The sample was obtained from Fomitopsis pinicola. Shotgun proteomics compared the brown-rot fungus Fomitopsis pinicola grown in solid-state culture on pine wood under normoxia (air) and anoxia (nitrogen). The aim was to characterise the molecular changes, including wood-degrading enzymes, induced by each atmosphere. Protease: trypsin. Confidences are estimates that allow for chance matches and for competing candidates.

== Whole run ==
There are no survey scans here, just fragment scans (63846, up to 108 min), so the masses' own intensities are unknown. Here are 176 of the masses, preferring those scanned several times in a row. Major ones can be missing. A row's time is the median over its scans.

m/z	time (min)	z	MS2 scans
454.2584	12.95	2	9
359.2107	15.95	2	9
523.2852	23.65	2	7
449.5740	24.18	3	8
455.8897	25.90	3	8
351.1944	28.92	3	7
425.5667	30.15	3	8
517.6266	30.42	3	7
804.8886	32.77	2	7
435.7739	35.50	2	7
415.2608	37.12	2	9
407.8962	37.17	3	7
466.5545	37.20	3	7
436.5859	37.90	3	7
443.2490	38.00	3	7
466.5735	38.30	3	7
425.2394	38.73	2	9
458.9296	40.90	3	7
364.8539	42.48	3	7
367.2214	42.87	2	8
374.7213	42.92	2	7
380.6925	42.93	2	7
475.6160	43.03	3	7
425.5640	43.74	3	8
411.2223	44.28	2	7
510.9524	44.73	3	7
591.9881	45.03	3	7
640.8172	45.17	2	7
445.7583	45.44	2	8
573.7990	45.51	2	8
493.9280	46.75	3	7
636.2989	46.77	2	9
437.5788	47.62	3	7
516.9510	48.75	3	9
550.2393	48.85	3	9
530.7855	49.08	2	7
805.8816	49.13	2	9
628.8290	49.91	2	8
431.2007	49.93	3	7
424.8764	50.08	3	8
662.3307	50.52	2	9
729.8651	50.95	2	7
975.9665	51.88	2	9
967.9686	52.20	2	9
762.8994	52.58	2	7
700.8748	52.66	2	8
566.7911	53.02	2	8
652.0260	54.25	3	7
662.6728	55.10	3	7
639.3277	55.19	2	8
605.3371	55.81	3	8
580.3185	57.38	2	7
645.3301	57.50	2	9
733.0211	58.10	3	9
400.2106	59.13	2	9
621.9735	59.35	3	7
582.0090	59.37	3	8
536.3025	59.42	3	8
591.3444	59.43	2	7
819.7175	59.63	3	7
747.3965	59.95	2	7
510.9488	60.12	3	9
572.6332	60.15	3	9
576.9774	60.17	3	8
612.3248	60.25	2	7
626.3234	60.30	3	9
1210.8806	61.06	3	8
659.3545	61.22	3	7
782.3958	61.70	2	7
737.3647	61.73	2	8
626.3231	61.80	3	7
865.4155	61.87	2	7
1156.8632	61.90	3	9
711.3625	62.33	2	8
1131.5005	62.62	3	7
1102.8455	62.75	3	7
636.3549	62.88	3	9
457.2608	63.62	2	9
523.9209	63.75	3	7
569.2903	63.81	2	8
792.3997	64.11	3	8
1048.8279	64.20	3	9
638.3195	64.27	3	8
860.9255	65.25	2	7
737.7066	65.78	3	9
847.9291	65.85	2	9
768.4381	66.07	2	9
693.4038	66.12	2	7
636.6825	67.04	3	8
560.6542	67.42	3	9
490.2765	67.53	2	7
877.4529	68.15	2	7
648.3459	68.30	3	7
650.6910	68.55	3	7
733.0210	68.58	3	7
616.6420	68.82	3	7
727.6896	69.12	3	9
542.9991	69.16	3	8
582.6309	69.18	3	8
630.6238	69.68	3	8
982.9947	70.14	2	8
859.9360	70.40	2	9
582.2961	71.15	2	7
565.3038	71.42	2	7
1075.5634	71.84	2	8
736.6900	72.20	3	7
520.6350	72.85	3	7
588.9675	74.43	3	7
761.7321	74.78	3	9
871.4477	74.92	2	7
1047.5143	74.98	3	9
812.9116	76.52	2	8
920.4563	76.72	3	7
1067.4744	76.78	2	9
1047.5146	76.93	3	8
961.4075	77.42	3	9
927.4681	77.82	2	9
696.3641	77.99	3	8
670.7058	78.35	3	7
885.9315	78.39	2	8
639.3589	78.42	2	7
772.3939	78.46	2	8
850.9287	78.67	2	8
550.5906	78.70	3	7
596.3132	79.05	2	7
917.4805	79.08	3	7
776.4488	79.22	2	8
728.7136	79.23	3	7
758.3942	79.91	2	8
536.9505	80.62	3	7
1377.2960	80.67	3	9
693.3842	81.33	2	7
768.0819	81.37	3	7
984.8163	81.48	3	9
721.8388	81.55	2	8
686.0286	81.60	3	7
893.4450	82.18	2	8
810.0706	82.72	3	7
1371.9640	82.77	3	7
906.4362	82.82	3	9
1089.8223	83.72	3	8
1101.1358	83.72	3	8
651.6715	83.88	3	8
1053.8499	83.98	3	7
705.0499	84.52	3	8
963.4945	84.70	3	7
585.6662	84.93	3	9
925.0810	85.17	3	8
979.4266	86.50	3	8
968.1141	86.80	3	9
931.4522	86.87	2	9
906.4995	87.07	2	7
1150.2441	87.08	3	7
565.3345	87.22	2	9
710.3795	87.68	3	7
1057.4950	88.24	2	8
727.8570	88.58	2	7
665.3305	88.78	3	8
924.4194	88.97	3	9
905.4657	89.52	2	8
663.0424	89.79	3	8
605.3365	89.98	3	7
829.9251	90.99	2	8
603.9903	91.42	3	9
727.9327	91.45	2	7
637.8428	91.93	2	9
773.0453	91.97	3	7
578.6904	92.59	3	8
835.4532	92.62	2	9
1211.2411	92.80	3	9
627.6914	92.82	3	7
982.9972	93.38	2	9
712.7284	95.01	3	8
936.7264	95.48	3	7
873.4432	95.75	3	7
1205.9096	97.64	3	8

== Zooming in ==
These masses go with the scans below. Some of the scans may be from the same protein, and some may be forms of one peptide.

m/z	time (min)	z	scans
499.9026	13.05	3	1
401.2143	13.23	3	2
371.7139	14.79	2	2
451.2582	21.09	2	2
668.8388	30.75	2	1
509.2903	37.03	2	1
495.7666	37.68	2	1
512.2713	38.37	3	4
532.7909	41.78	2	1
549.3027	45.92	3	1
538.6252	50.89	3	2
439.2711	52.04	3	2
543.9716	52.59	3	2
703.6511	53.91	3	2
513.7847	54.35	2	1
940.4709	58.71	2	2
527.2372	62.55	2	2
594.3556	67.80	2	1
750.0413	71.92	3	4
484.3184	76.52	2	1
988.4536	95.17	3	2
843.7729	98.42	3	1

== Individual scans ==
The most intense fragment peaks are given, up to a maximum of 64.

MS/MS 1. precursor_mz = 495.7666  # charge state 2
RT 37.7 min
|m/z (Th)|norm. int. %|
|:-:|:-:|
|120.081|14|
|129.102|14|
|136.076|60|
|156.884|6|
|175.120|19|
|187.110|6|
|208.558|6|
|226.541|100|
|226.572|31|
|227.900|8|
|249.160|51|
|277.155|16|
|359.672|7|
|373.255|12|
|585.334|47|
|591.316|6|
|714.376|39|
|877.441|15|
Candidate: LYEPDVVR
How sure: 99%
Lower-ranked matches: none in contention
Protein: Store-operated calcium entry-associated regulatory factor (FOMPIDRAFT_1024952, S8F7T3, Fomitopsis schrenkii)
Fragment annotation: imm Y = 136.076, y1 = 175.120, a2 = 249.160, b2 = 277.155, y3 = 373.255, y5 = 585.334, y6 = 714.376, y7 = 877.441

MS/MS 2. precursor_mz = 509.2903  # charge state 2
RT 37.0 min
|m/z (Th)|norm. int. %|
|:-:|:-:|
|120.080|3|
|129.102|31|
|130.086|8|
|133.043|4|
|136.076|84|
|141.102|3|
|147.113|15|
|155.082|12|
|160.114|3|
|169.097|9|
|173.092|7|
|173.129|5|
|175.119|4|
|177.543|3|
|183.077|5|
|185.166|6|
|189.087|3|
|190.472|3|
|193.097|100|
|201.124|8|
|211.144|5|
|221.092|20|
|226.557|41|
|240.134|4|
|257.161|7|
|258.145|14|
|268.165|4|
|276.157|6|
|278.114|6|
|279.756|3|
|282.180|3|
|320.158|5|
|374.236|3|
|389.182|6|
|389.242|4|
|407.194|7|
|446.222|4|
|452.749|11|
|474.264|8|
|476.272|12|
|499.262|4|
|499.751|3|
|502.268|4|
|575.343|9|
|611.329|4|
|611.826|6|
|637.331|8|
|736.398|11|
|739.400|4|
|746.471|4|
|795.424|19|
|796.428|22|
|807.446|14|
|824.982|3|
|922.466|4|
Candidate: LPAVYPTTR
How sure: 99%
Lower-ranked matches: none in contention
Protein: 26S proteasome regulatory subunit 4 homolog (FOMPIDRAFT_1023309, S8FJ27, Fomitopsis schrenkii)
Fragment annotation: imm Y = 136.076, y1 = 175.119, b2 = 211.144, PAV internal = 268.165, b3 = 282.180, y8²⁺ = 452.749, y4 = 474.264, y5 = 637.331, y6 = 736.398, y7 = 807.446

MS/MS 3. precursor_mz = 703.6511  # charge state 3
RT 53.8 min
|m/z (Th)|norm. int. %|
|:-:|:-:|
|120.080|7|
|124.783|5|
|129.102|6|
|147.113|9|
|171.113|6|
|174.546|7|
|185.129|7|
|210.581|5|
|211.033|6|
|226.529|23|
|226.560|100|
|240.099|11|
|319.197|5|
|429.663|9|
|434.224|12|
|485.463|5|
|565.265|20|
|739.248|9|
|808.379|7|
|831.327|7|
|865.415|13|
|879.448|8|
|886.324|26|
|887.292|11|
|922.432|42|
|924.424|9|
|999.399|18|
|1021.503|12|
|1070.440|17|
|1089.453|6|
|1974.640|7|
Candidate: EQDC(+57.02)SHFLAVGGGSVMDTAK
How sure: 90%
Lower-ranked matches: none in contention
Protein: Uncharacterized protein (FOMPIDRAFT_1022658, S8ECR4, Fomitopsis schrenkii)
Fragment annotation: imm F = 120.080, y1-H2O = 129.102, y1 = 147.113, AV internal = 171.113, LA internal = 185.129, b2-H2O = 240.099, y3 = 319.197, y4 = 434.224, y5 = 565.265, b6-H2O = 739.248, y8 = 808.379, y9 = 865.415, b7-H2O = 886.324, b7-NH3 = 887.292, y10 = 922.432, b8-H2O = 999.399, y11 = 1021.503, b9-H2O = 1070.440

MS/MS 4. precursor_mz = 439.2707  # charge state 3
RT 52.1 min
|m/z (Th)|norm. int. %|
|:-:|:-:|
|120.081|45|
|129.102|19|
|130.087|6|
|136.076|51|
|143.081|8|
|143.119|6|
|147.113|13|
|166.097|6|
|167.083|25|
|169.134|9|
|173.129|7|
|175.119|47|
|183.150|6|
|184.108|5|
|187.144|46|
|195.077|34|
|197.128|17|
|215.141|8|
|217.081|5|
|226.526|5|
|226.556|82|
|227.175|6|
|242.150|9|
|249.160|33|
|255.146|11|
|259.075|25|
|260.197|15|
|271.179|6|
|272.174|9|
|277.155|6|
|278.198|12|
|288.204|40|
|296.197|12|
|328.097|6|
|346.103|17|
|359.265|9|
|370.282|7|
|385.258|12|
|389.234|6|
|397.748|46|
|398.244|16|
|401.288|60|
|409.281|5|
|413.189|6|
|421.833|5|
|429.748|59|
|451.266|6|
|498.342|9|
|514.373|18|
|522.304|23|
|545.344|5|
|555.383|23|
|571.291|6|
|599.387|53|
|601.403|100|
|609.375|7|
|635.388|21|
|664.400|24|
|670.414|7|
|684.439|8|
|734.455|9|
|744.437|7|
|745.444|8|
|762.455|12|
Candidate: KVAVFTDPVVLK
How sure: 99%
Lower-ranked matches: none in contention
Protein: Uncharacterized protein (FOMPIDRAFT_1022658, S8ECR4, Fomitopsis schrenkii)
Fragment annotation: imm F = 120.081, y1-H2O = 129.102, y1-NH3 = 130.087, y1 = 147.113, y2 = 260.197, y5²⁺ = 278.198, y3 = 359.265, b5 = 545.344, y5 = 555.383, y6 = 670.414

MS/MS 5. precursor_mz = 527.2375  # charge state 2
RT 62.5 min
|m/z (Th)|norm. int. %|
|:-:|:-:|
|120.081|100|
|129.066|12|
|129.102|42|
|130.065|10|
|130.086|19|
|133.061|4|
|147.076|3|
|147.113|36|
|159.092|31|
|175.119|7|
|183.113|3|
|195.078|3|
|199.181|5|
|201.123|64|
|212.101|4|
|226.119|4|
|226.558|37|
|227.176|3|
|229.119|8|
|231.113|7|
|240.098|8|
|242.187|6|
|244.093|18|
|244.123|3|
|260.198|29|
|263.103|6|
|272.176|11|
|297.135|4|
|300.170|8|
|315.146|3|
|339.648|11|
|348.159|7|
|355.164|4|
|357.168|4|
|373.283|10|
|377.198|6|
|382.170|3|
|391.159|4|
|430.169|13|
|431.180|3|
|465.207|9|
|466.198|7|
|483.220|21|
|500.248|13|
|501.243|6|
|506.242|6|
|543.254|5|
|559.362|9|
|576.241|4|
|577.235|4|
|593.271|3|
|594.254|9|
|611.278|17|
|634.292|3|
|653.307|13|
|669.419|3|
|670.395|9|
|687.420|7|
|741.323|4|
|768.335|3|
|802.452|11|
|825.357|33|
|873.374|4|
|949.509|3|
Candidate: DLGDFEAMR
How sure: 99%
Lower-ranked matches: none in contention
Protein: Uncharacterized protein (FOMPIDRAFT_1022658, S8ECR4, Fomitopsis schrenkii)
Fragment annotation: imm F = 120.081, y1 = 175.119, a2 = 201.123, b2 = 229.119, y3 = 377.198, y4 = 506.242, y5 = 653.307, y6 = 768.335, y7 = 825.357

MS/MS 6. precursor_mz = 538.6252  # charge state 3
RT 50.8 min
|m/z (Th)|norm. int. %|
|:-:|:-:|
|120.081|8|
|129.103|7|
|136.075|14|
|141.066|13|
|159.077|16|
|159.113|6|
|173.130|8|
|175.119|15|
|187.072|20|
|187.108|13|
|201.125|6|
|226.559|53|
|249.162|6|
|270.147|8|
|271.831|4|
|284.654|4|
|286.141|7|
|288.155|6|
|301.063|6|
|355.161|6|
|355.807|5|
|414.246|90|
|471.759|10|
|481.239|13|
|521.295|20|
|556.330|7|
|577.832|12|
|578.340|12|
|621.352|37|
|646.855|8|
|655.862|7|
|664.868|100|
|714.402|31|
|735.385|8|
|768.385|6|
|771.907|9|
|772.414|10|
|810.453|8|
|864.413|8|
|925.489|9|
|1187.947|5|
Candidate: ADVSSLVDGTIPQRR
How sure: 99%
Lower-ranked matches: none in contention
Protein: Uncharacterized protein (FOMPIDRAFT_1022658, S8ECR4, Fomitopsis schrenkii)
Fragment annotation: a2 = 159.077, VS-CO internal = 159.113, SL-CO internal = 173.130, y1 = 175.119, b2 = 187.072, VS internal = 187.108, SL internal = 201.125, SSL-H2O internal = 270.147, b3 = 286.141, SSL internal = 288.155, b4-H2O = 355.161, y7²⁺ = 414.246, y8²⁺ = 471.759, y9²⁺ = 521.295, y4 = 556.330, y10²⁺ = 577.832, y11²⁺ = 621.352, y12-H2O²⁺ = 655.862, y12²⁺ = 664.868, y13²⁺ = 714.402, y14²⁺ = 771.907, y14²⁺ M+1 = 772.414, y7-NH3 = 810.453, y8-NH3 = 925.489

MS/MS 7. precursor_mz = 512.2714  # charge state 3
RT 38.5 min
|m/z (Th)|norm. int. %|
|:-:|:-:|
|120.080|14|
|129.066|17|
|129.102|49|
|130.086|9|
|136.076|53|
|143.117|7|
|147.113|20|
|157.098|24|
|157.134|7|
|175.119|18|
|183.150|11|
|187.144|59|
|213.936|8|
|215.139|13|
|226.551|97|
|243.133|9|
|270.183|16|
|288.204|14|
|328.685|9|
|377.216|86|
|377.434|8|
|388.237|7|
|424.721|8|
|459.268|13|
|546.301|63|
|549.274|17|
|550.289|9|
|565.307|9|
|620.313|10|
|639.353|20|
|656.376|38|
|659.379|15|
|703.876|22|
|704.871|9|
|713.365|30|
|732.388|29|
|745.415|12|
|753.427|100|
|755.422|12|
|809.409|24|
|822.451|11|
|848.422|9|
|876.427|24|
Candidate: AGEGRLEYLSANVR
How sure: 99%
Lower-ranked matches: none in contention
Protein: NAD-binding protein (FOMPIDRAFT_134270, S8G6S7, Fomitopsis schrenkii)
Fragment annotation: b2 = 129.066, imm Y = 136.076, y1 = 175.119, y3 = 388.237, y4 = 459.268, y5 = 546.301, y11²⁺ = 639.353, y6 = 659.379, y12²⁺ = 703.876, b7 = 713.365, y13²⁺ = 732.388, y7 = 822.451, b8 = 876.427

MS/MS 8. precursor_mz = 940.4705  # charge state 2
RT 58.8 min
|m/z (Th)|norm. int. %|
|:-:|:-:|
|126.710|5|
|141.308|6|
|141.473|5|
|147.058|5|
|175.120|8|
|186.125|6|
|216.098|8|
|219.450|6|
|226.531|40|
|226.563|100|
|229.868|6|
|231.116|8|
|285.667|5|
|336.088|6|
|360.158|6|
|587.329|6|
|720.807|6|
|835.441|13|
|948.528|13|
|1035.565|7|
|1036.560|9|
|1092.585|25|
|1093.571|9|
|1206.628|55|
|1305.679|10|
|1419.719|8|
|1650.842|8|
Candidate: VMETNVNGSLFTAQAAAR
How sure: 99%
Lower-ranked matches: none in contention
Protein: NAD-binding protein (FOMPIDRAFT_134270, S8G6S7, Fomitopsis schrenkii)
Fragment annotation: y1 = 175.120, TN internal = 216.098, b2 = 231.116, b3 = 360.158, y6 = 587.329, y8 = 835.441, y9 = 948.528, y10 = 1035.565, y10 M+1 = 1036.560, y11 = 1092.585, y12 = 1206.628, y13 = 1305.679, y14 = 1419.719

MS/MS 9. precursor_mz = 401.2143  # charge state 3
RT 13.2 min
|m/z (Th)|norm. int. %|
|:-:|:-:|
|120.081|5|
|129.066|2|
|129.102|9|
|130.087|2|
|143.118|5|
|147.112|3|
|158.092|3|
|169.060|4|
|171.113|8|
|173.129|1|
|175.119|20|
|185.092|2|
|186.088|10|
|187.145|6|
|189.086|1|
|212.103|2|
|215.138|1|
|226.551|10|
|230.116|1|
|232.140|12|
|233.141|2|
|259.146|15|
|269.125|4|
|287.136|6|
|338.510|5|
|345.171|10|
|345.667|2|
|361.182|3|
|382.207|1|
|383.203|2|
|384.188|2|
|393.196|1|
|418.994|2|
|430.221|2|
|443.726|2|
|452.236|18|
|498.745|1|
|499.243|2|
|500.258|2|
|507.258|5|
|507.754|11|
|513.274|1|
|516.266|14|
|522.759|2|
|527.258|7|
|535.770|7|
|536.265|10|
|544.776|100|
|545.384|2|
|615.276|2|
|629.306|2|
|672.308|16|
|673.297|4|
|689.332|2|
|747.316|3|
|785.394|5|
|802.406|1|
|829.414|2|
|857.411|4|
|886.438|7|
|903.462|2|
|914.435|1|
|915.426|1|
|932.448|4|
Candidate: IGQTIGDREGR
How sure: 75%
Lower-ranked matches: LGQTIGDREGR (confidence 25%)
I/L variants: identical fragment masses.
Protein: NAD-binding protein (FOMPIDRAFT_134270, S8G6S7, Fomitopsis schrenkii)
Fragment annotation (top candidate): a2 = 143.118, y1-NH3 = 158.092, b2 = 171.113, y1 = 175.119, GQ internal = 186.088, TI-CO internal = 187.145, QT-H2O internal = 212.103, TI internal = 215.138, QT internal = 230.116, y2 = 232.140, y4²⁺ = 259.146, GQT-H2O internal = 269.125, GQT internal = 287.136, y6²⁺ = 345.171, y3 = 361.182, b4-H2O = 382.207, y7-NH3²⁺ = 393.196, y8-NH3²⁺ = 443.726, y8²⁺ = 452.236, y4-NH3 = 500.258, y9-H2O²⁺ = 507.258, y9-NH3²⁺ = 507.754, y9²⁺ = 516.266, y10-H2O²⁺ = 535.770, y10-NH3²⁺ = 536.265, y10²⁺ = 544.776, y6-NH3 = 672.308, y6 = 689.332, y7-NH3 = 785.394, y8-NH3 = 886.438, y8 = 903.462

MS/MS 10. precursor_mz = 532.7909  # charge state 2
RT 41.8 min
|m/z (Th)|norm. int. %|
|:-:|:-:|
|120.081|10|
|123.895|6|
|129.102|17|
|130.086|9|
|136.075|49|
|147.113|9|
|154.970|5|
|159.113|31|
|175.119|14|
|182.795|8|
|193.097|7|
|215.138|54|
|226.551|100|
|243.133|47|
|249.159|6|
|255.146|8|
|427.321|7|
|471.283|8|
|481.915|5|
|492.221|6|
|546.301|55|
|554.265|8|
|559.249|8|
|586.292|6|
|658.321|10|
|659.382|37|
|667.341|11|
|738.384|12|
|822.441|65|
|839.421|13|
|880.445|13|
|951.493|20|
Against scan 7, this peptide measures about 470.23 Da lighter. The peaks in common include that scan's y1, y5, y6 and y7. Shifted by that mass: scan 7's b7 to 243.133 (b2 here).
Candidate: LEYLSANVR
How sure: 99%
Lower-ranked matches: none in contention
Protein: NAD-binding protein (FOMPIDRAFT_134270, S8G6S7, Fomitopsis schrenkii)
Fragment annotation: imm Y = 136.075, y1 = 175.119, a2 = 215.138, b2 = 243.133, y5 = 546.301, y6 = 659.382, y7 = 822.441, y8 = 951.493

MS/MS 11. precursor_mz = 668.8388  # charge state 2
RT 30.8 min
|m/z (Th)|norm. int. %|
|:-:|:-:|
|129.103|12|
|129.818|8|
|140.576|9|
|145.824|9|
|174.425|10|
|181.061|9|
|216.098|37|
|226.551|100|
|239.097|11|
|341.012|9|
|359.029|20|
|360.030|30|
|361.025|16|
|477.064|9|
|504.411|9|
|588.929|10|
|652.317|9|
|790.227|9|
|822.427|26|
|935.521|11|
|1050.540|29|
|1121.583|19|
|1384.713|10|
Candidate: SQADITSSTASLR
How sure: 90%
Lower-ranked matches: none in contention
Protein: RING-type E3 ubiquitin transferase (FOMPIDRAFT_1045367, S8FW30, Fomitopsis schrenkii)
Fragment annotation: b2 = 216.098, y8 = 822.427, y9 = 935.521, y10 = 1050.540, y11 = 1121.583

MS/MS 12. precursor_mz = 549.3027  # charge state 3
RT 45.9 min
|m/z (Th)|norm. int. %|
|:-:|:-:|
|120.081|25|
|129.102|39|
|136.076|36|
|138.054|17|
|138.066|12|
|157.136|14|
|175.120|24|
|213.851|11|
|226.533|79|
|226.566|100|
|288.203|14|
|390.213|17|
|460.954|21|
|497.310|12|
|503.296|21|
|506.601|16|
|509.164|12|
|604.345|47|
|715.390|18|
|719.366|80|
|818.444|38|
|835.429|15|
Candidate: AM(+15.99)KPTLGIVDTINTR
How sure: 99%
Lower-ranked matches: none in contention
Protein: Uncharacterized protein (FOMPIDRAFT_1022658, S8ECR4, Fomitopsis schrenkii)
Fragment annotation: y1 = 175.120, y3 = 390.213, y4 = 503.296, y5 = 604.345, b7 = 715.390, y6 = 719.366, y7 = 818.444

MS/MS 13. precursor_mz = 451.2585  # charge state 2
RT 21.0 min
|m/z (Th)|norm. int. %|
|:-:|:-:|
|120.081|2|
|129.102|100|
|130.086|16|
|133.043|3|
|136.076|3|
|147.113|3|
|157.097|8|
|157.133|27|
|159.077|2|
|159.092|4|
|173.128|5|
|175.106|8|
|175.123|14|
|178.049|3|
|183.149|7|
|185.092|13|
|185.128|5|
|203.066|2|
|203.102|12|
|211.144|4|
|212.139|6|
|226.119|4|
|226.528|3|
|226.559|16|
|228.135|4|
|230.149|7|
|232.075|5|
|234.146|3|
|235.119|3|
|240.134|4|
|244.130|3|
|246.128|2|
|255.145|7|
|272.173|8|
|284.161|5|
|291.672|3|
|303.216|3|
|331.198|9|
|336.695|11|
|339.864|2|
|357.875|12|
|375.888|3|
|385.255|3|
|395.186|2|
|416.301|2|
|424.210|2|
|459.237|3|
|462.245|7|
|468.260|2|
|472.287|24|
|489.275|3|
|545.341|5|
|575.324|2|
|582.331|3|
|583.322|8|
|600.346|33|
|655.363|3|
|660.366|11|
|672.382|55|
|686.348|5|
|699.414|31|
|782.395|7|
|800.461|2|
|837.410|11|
Candidate: TTVQSLPR
How sure: 99%
Lower-ranked matches: none in contention
Protein: Uncharacterized protein (FOMPIDRAFT_1022658, S8ECR4, Fomitopsis schrenkii)
Fragment annotation: a2 = 175.106, b2-H2O = 185.092, b2 = 203.102, y4-NH3²⁺ = 228.135, y2-NH3 = 255.145, y2 = 272.173, b3-H2O = 284.161, y5-H2O²⁺ = 291.672, y3 = 385.255, y4 = 472.287, y5-H2O = 582.331, y5-NH3 = 583.322, y5 = 600.346, y6 = 699.414, y7 = 800.461

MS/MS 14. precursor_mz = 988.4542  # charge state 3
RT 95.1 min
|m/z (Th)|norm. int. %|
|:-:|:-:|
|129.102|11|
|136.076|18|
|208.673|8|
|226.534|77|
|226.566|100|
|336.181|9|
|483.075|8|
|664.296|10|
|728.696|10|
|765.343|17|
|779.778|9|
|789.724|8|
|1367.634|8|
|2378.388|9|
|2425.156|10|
Candidate: GVVTWLASDASTFC(+57.02)TGSDMLVTGGHHAW
How sure: 60%
Lower-ranked matches: none in contention
Protein: NAD-binding protein (FOMPIDRAFT_134270, S8G6S7, Fomitopsis schrenkii), if the peptide is right
Fragment annotation: a2 = 129.102, y6 = 664.296, y7 = 765.343, y13 = 1367.634

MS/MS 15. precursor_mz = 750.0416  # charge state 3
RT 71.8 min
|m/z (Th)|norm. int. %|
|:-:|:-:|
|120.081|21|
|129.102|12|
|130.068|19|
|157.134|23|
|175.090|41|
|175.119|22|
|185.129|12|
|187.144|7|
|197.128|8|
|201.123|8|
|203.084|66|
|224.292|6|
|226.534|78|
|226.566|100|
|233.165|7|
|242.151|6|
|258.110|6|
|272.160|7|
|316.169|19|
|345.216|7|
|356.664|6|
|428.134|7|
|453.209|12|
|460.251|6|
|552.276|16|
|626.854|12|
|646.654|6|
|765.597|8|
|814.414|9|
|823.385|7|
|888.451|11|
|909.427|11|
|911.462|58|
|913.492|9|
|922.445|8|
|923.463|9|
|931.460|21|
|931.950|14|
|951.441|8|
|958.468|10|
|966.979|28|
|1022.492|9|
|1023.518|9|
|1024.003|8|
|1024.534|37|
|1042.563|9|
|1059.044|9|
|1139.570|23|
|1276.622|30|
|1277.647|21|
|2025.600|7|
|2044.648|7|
Candidate: MAIASLEQQHDLPYVVYDR
How sure: 99%
Lower-ranked matches: none in contention
Protein: Uncharacterized protein (FOMPIDRAFT_1022658, S8ECR4, Fomitopsis schrenkii)
Fragment annotation: AI-CO internal = 157.134, a2 = 175.090, y1 = 175.119, AI internal = 185.129, SL internal = 201.123, b2 = 203.084, EQ internal = 258.110, IAS internal = 272.160, b3 = 316.169, y3 = 453.209, y4 = 552.276, y6 = 814.414, y7 = 911.462, y15-H2O²⁺ = 922.445, y15²⁺ = 931.460, y16-NH3²⁺ = 958.468, y16²⁺ = 966.979, y17²⁺ = 1023.518, y8 = 1024.534, y18²⁺ = 1059.044, y9 = 1139.570, y10 = 1276.622

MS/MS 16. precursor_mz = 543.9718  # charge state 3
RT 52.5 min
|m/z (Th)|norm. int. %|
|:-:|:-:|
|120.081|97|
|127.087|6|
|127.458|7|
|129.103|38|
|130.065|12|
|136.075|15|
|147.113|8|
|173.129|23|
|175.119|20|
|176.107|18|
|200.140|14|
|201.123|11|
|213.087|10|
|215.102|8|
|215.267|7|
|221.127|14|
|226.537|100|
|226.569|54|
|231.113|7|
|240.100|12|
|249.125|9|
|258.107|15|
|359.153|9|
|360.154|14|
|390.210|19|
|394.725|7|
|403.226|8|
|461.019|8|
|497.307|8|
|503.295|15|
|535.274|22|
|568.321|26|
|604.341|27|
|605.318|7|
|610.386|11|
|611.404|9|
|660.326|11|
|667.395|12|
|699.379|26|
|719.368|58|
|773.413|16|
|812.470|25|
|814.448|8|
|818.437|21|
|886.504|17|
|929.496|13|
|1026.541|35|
Against scan 12, the neutral mass is about 15.99 Da lighter. The peaks in common include that scan's y1, y3, y4, y5, y6 and y7.
Candidate: AMKPTLGIVDTINTR
How sure: 99%
Lower-ranked matches: none in contention
Protein: Uncharacterized protein (FOMPIDRAFT_1022658, S8ECR4, Fomitopsis schrenkii)
Fragment annotation: y1 = 175.119, y3 = 390.210, y4 = 503.295, y5 = 604.341, y6 = 719.368, b8 = 812.470, y7 = 818.437

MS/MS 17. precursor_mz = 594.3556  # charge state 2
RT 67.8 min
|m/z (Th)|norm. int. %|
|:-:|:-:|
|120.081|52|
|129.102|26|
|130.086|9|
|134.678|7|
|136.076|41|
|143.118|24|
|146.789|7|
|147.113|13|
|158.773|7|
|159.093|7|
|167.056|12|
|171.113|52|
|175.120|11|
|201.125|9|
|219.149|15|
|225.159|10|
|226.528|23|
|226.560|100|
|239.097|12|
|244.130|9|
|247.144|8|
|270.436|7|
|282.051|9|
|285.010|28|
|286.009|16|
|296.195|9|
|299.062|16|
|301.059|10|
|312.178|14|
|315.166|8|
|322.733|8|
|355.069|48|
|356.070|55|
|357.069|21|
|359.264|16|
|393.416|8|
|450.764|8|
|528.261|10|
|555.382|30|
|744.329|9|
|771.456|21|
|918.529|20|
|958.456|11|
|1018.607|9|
Against scan 4, the neutral mass is about 128.09 Da lighter. Shared peaks include that scan's y1, y3 and y5.
Candidate: VAVFTDPVVLK
How sure: 99%
Lower-ranked matches: none in contention
Protein: Uncharacterized protein (FOMPIDRAFT_1022658, S8ECR4, Fomitopsis schrenkii)
Fragment annotation: imm F = 120.081, y1-H2O = 129.102, y1-NH3 = 130.086, a2 = 143.118, y1 = 147.113, b2 = 171.113, PVV internal = 296.195, y3 = 359.264, y8-H2O²⁺ = 450.764, y5 = 555.382, y7 = 771.456, y8 = 918.529

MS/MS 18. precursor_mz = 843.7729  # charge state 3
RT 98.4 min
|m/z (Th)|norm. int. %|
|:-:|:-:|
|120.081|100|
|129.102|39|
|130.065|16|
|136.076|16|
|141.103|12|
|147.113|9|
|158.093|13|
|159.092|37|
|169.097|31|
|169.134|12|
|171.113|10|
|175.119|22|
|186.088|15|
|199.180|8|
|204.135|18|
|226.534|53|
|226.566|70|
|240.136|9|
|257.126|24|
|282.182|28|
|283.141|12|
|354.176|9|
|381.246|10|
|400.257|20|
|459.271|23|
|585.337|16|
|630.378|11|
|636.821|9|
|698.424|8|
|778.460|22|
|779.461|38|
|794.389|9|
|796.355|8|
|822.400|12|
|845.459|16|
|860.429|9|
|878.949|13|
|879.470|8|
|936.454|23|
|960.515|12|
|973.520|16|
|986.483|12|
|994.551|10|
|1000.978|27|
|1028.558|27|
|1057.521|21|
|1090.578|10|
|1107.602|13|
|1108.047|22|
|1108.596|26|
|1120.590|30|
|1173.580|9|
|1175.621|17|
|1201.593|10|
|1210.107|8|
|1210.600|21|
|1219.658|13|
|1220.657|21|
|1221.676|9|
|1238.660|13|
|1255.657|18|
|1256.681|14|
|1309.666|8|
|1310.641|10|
Candidate: AANLFTVYKDADLFDFINAPVGK
How sure: 90%
Lower-ranked matches: none in contention
Protein: Uncharacterized protein (FOMPIDRAFT_1022658, S8ECR4, Fomitopsis schrenkii)
Fragment annotation: imm F = 120.081, y1-H2O = 129.102, imm Y = 136.076, y1 = 147.113, y2 = 204.135, b3 = 257.126, NAP internal = 283.141, y4 = 400.257, y6 = 585.337, y7 = 698.424, y9 = 960.515, y10 = 1107.602, y11 = 1220.657

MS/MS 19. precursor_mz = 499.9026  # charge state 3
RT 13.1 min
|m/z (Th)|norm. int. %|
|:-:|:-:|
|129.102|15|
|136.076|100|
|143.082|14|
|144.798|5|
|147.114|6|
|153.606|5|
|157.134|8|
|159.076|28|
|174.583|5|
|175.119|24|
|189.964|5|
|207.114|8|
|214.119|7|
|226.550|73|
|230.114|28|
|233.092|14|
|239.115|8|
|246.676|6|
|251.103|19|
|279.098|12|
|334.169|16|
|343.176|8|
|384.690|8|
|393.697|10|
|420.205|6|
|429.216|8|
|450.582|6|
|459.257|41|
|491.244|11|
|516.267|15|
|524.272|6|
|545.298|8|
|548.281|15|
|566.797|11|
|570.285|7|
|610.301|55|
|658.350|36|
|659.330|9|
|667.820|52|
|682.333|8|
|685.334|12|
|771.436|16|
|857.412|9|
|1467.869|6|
Candidate: YDSTSGGEREIQR
How sure: 99%
Lower-ranked matches: none in contention
Protein: 26S proteasome regulatory subunit 4 homolog (FOMPIDRAFT_1023309, S8FJ27, Fomitopsis schrenkii)
Fragment annotation: imm Y = 136.076, y1 = 175.119, a2 = 251.103, b2 = 279.098, GER internal = 343.176, y9²⁺ = 516.267, y11²⁺ = 610.301, y12²⁺ = 667.820

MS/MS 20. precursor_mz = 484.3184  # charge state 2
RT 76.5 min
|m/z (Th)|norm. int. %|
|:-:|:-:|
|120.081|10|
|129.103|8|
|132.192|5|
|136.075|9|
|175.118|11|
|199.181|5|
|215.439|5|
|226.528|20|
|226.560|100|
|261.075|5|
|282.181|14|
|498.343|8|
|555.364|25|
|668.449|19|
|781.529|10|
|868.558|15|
Candidate: VSLLGPLLR
How sure: 99%
Lower-ranked matches: none in contention
Protein: RING-type E3 ubiquitin transferase (FOMPIDRAFT_1045367, S8FW30, Fomitopsis schrenkii)
Fragment annotation: y1 = 175.118, b3-H2O = 282.181, y4 = 498.343, y5 = 555.364, y6 = 668.449, y7 = 781.529, y8 = 868.558

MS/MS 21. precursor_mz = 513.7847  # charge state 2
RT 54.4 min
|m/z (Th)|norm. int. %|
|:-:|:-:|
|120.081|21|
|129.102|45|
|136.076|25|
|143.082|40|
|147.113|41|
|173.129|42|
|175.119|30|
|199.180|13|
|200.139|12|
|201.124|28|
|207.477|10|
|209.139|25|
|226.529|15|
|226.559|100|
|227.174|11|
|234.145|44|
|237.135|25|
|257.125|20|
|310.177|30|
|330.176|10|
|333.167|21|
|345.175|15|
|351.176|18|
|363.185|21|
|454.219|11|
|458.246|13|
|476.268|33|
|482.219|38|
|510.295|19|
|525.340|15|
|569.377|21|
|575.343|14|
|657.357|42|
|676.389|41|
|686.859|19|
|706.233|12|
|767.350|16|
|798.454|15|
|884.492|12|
Candidate: AANLFTVYK
How sure: 99%
Lower-ranked matches: none in contention
Protein: Uncharacterized protein (FOMPIDRAFT_1022658, S8ECR4, Fomitopsis schrenkii)
Fragment annotation: imm F = 120.081, y1-H2O = 129.102, imm Y = 136.076, b2 = 143.082, y1 = 147.113, b3 = 257.125, y2 = 310.177, y4 = 510.295, y5 = 657.357, y7 = 884.492

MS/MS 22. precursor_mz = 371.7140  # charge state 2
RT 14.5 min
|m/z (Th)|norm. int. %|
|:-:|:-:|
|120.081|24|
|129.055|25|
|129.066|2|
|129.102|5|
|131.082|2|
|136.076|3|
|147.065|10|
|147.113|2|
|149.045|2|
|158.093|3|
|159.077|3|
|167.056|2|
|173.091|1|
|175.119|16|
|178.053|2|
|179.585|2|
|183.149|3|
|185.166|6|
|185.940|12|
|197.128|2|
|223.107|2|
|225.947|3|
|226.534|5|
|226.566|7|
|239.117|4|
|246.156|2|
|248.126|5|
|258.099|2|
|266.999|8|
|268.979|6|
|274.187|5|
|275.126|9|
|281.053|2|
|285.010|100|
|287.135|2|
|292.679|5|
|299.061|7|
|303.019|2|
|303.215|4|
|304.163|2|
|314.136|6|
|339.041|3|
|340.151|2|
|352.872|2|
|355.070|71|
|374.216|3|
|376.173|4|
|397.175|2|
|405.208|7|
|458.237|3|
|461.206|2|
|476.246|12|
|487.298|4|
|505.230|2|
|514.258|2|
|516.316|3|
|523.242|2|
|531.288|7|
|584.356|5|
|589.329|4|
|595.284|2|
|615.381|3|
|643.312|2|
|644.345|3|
Candidate: GTPLQAR
How sure: 90%
Lower-ranked matches: none in contention
Protein: RING-type E3 ubiquitin transferase (FOMPIDRAFT_1045367, S8FW30, Fomitopsis schrenkii)
Fragment annotation: a2 = 131.082, y1-NH3 = 158.093, b2 = 159.077, y1 = 175.119, y2 = 246.156, y5²⁺ = 292.679, y3 = 374.216, y4 = 487.298, y5 = 584.356
Likely interfering peptide: HHTFLATER, 3+, precursor 371.19. Ions: b2 = 275.126, y2 = 304.163, b3 = 376.173, y3 = 405.208, y4 = 476.246, b4 = 523.242, y5 = 589.329

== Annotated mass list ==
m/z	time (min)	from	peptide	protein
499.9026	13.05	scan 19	YDSTSGGEREIQR	26S proteasome regulatory subunit 4 homolog (S8FJ27)
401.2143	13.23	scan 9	IGQTIGDREGR (I or L uncertain)	NAD-binding protein (S8G6S7)
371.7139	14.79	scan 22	GTPLQAR	RING-type E3 ubiquitin transferase (S8FW30)
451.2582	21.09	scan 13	TTVQSLPR	Uncharacterized protein (S8ECR4)
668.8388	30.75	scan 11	SQADITSSTASLR	RING-type E3 ubiquitin transferase (S8FW30)
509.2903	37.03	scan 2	LPAVYPTTR	26S proteasome regulatory subunit 4 homolog (S8FJ27)
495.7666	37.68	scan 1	LYEPDVVR	Store-operated calcium entry-associated regulatory factor (S8F7T3)
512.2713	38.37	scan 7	AGEGRLEYLSANVR	NAD-binding protein (S8G6S7)
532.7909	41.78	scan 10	LEYLSANVR	NAD-binding protein (S8G6S7)
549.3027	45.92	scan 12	AM(+15.99)KPTLGIVDTINTR	Uncharacterized protein (S8ECR4)
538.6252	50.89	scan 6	ADVSSLVDGTIPQRR	Uncharacterized protein (S8ECR4)
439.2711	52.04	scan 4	KVAVFTDPVVLK	Uncharacterized protein (S8ECR4)
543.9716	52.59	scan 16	AMKPTLGIVDTINTR	Uncharacterized protein (S8ECR4)
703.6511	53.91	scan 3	EQDC(+57.02)SHFLAVGGGSVMDTAK	Uncharacterized protein (S8ECR4)
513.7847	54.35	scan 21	AANLFTVYK	Uncharacterized protein (S8ECR4)
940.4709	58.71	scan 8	VMETNVNGSLFTAQAAAR	NAD-binding protein (S8G6S7)
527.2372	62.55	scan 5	DLGDFEAMR	Uncharacterized protein (S8ECR4)
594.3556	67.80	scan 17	VAVFTDPVVLK	Uncharacterized protein (S8ECR4)
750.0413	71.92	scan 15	MAIASLEQQHDLPYVVYDR	Uncharacterized protein (S8ECR4)
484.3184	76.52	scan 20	VSLLGPLLR	RING-type E3 ubiquitin transferase (S8FW30)
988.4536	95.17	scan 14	GVVTWLASDASTFC(+57.02)TGSDMLVTGGHHAW (uncertain)	NAD-binding protein (S8G6S7), if the peptide is right
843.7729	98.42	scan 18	AANLFTVYKDADLFDFINAPVGK	Uncharacterized protein (S8ECR4)

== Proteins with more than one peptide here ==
- Scans 2 and 19: 2 peptides of 26S proteasome regulatory subunit 4 homolog (FOMPIDRAFT_1023309, S8FJ27, Fomitopsis schrenkii). These scans cover residues 57-65 and 306-318 of its 451 residues.
- Scans 3, 4, 5, 6, 12, 13, 15, 16, 17, 18 and 21: 10 peptides of Uncharacterized protein (FOMPIDRAFT_1022658, S8ECR4, Fomitopsis schrenkii). These scans cover residues 89-100, 106-124, 143-185, 230-244, 304-311, 315-323 and 452-466 of its 496 residues.
- Scans 7, 8, 9 and 10: 4 peptides of NAD-binding protein (FOMPIDRAFT_134270, S8G6S7, Fomitopsis schrenkii). These scans cover residues 145-158, 166-176 and 204-221 of its 348 residues. Scan 14 may belong here too.
- Scans 11, 20 and 22: 3 peptides of RING-type E3 ubiquitin transferase (FOMPIDRAFT_1045367, S8FW30, Fomitopsis schrenkii). These scans cover residues 352-360, 383-395 and 568-574 of its 1090 residues.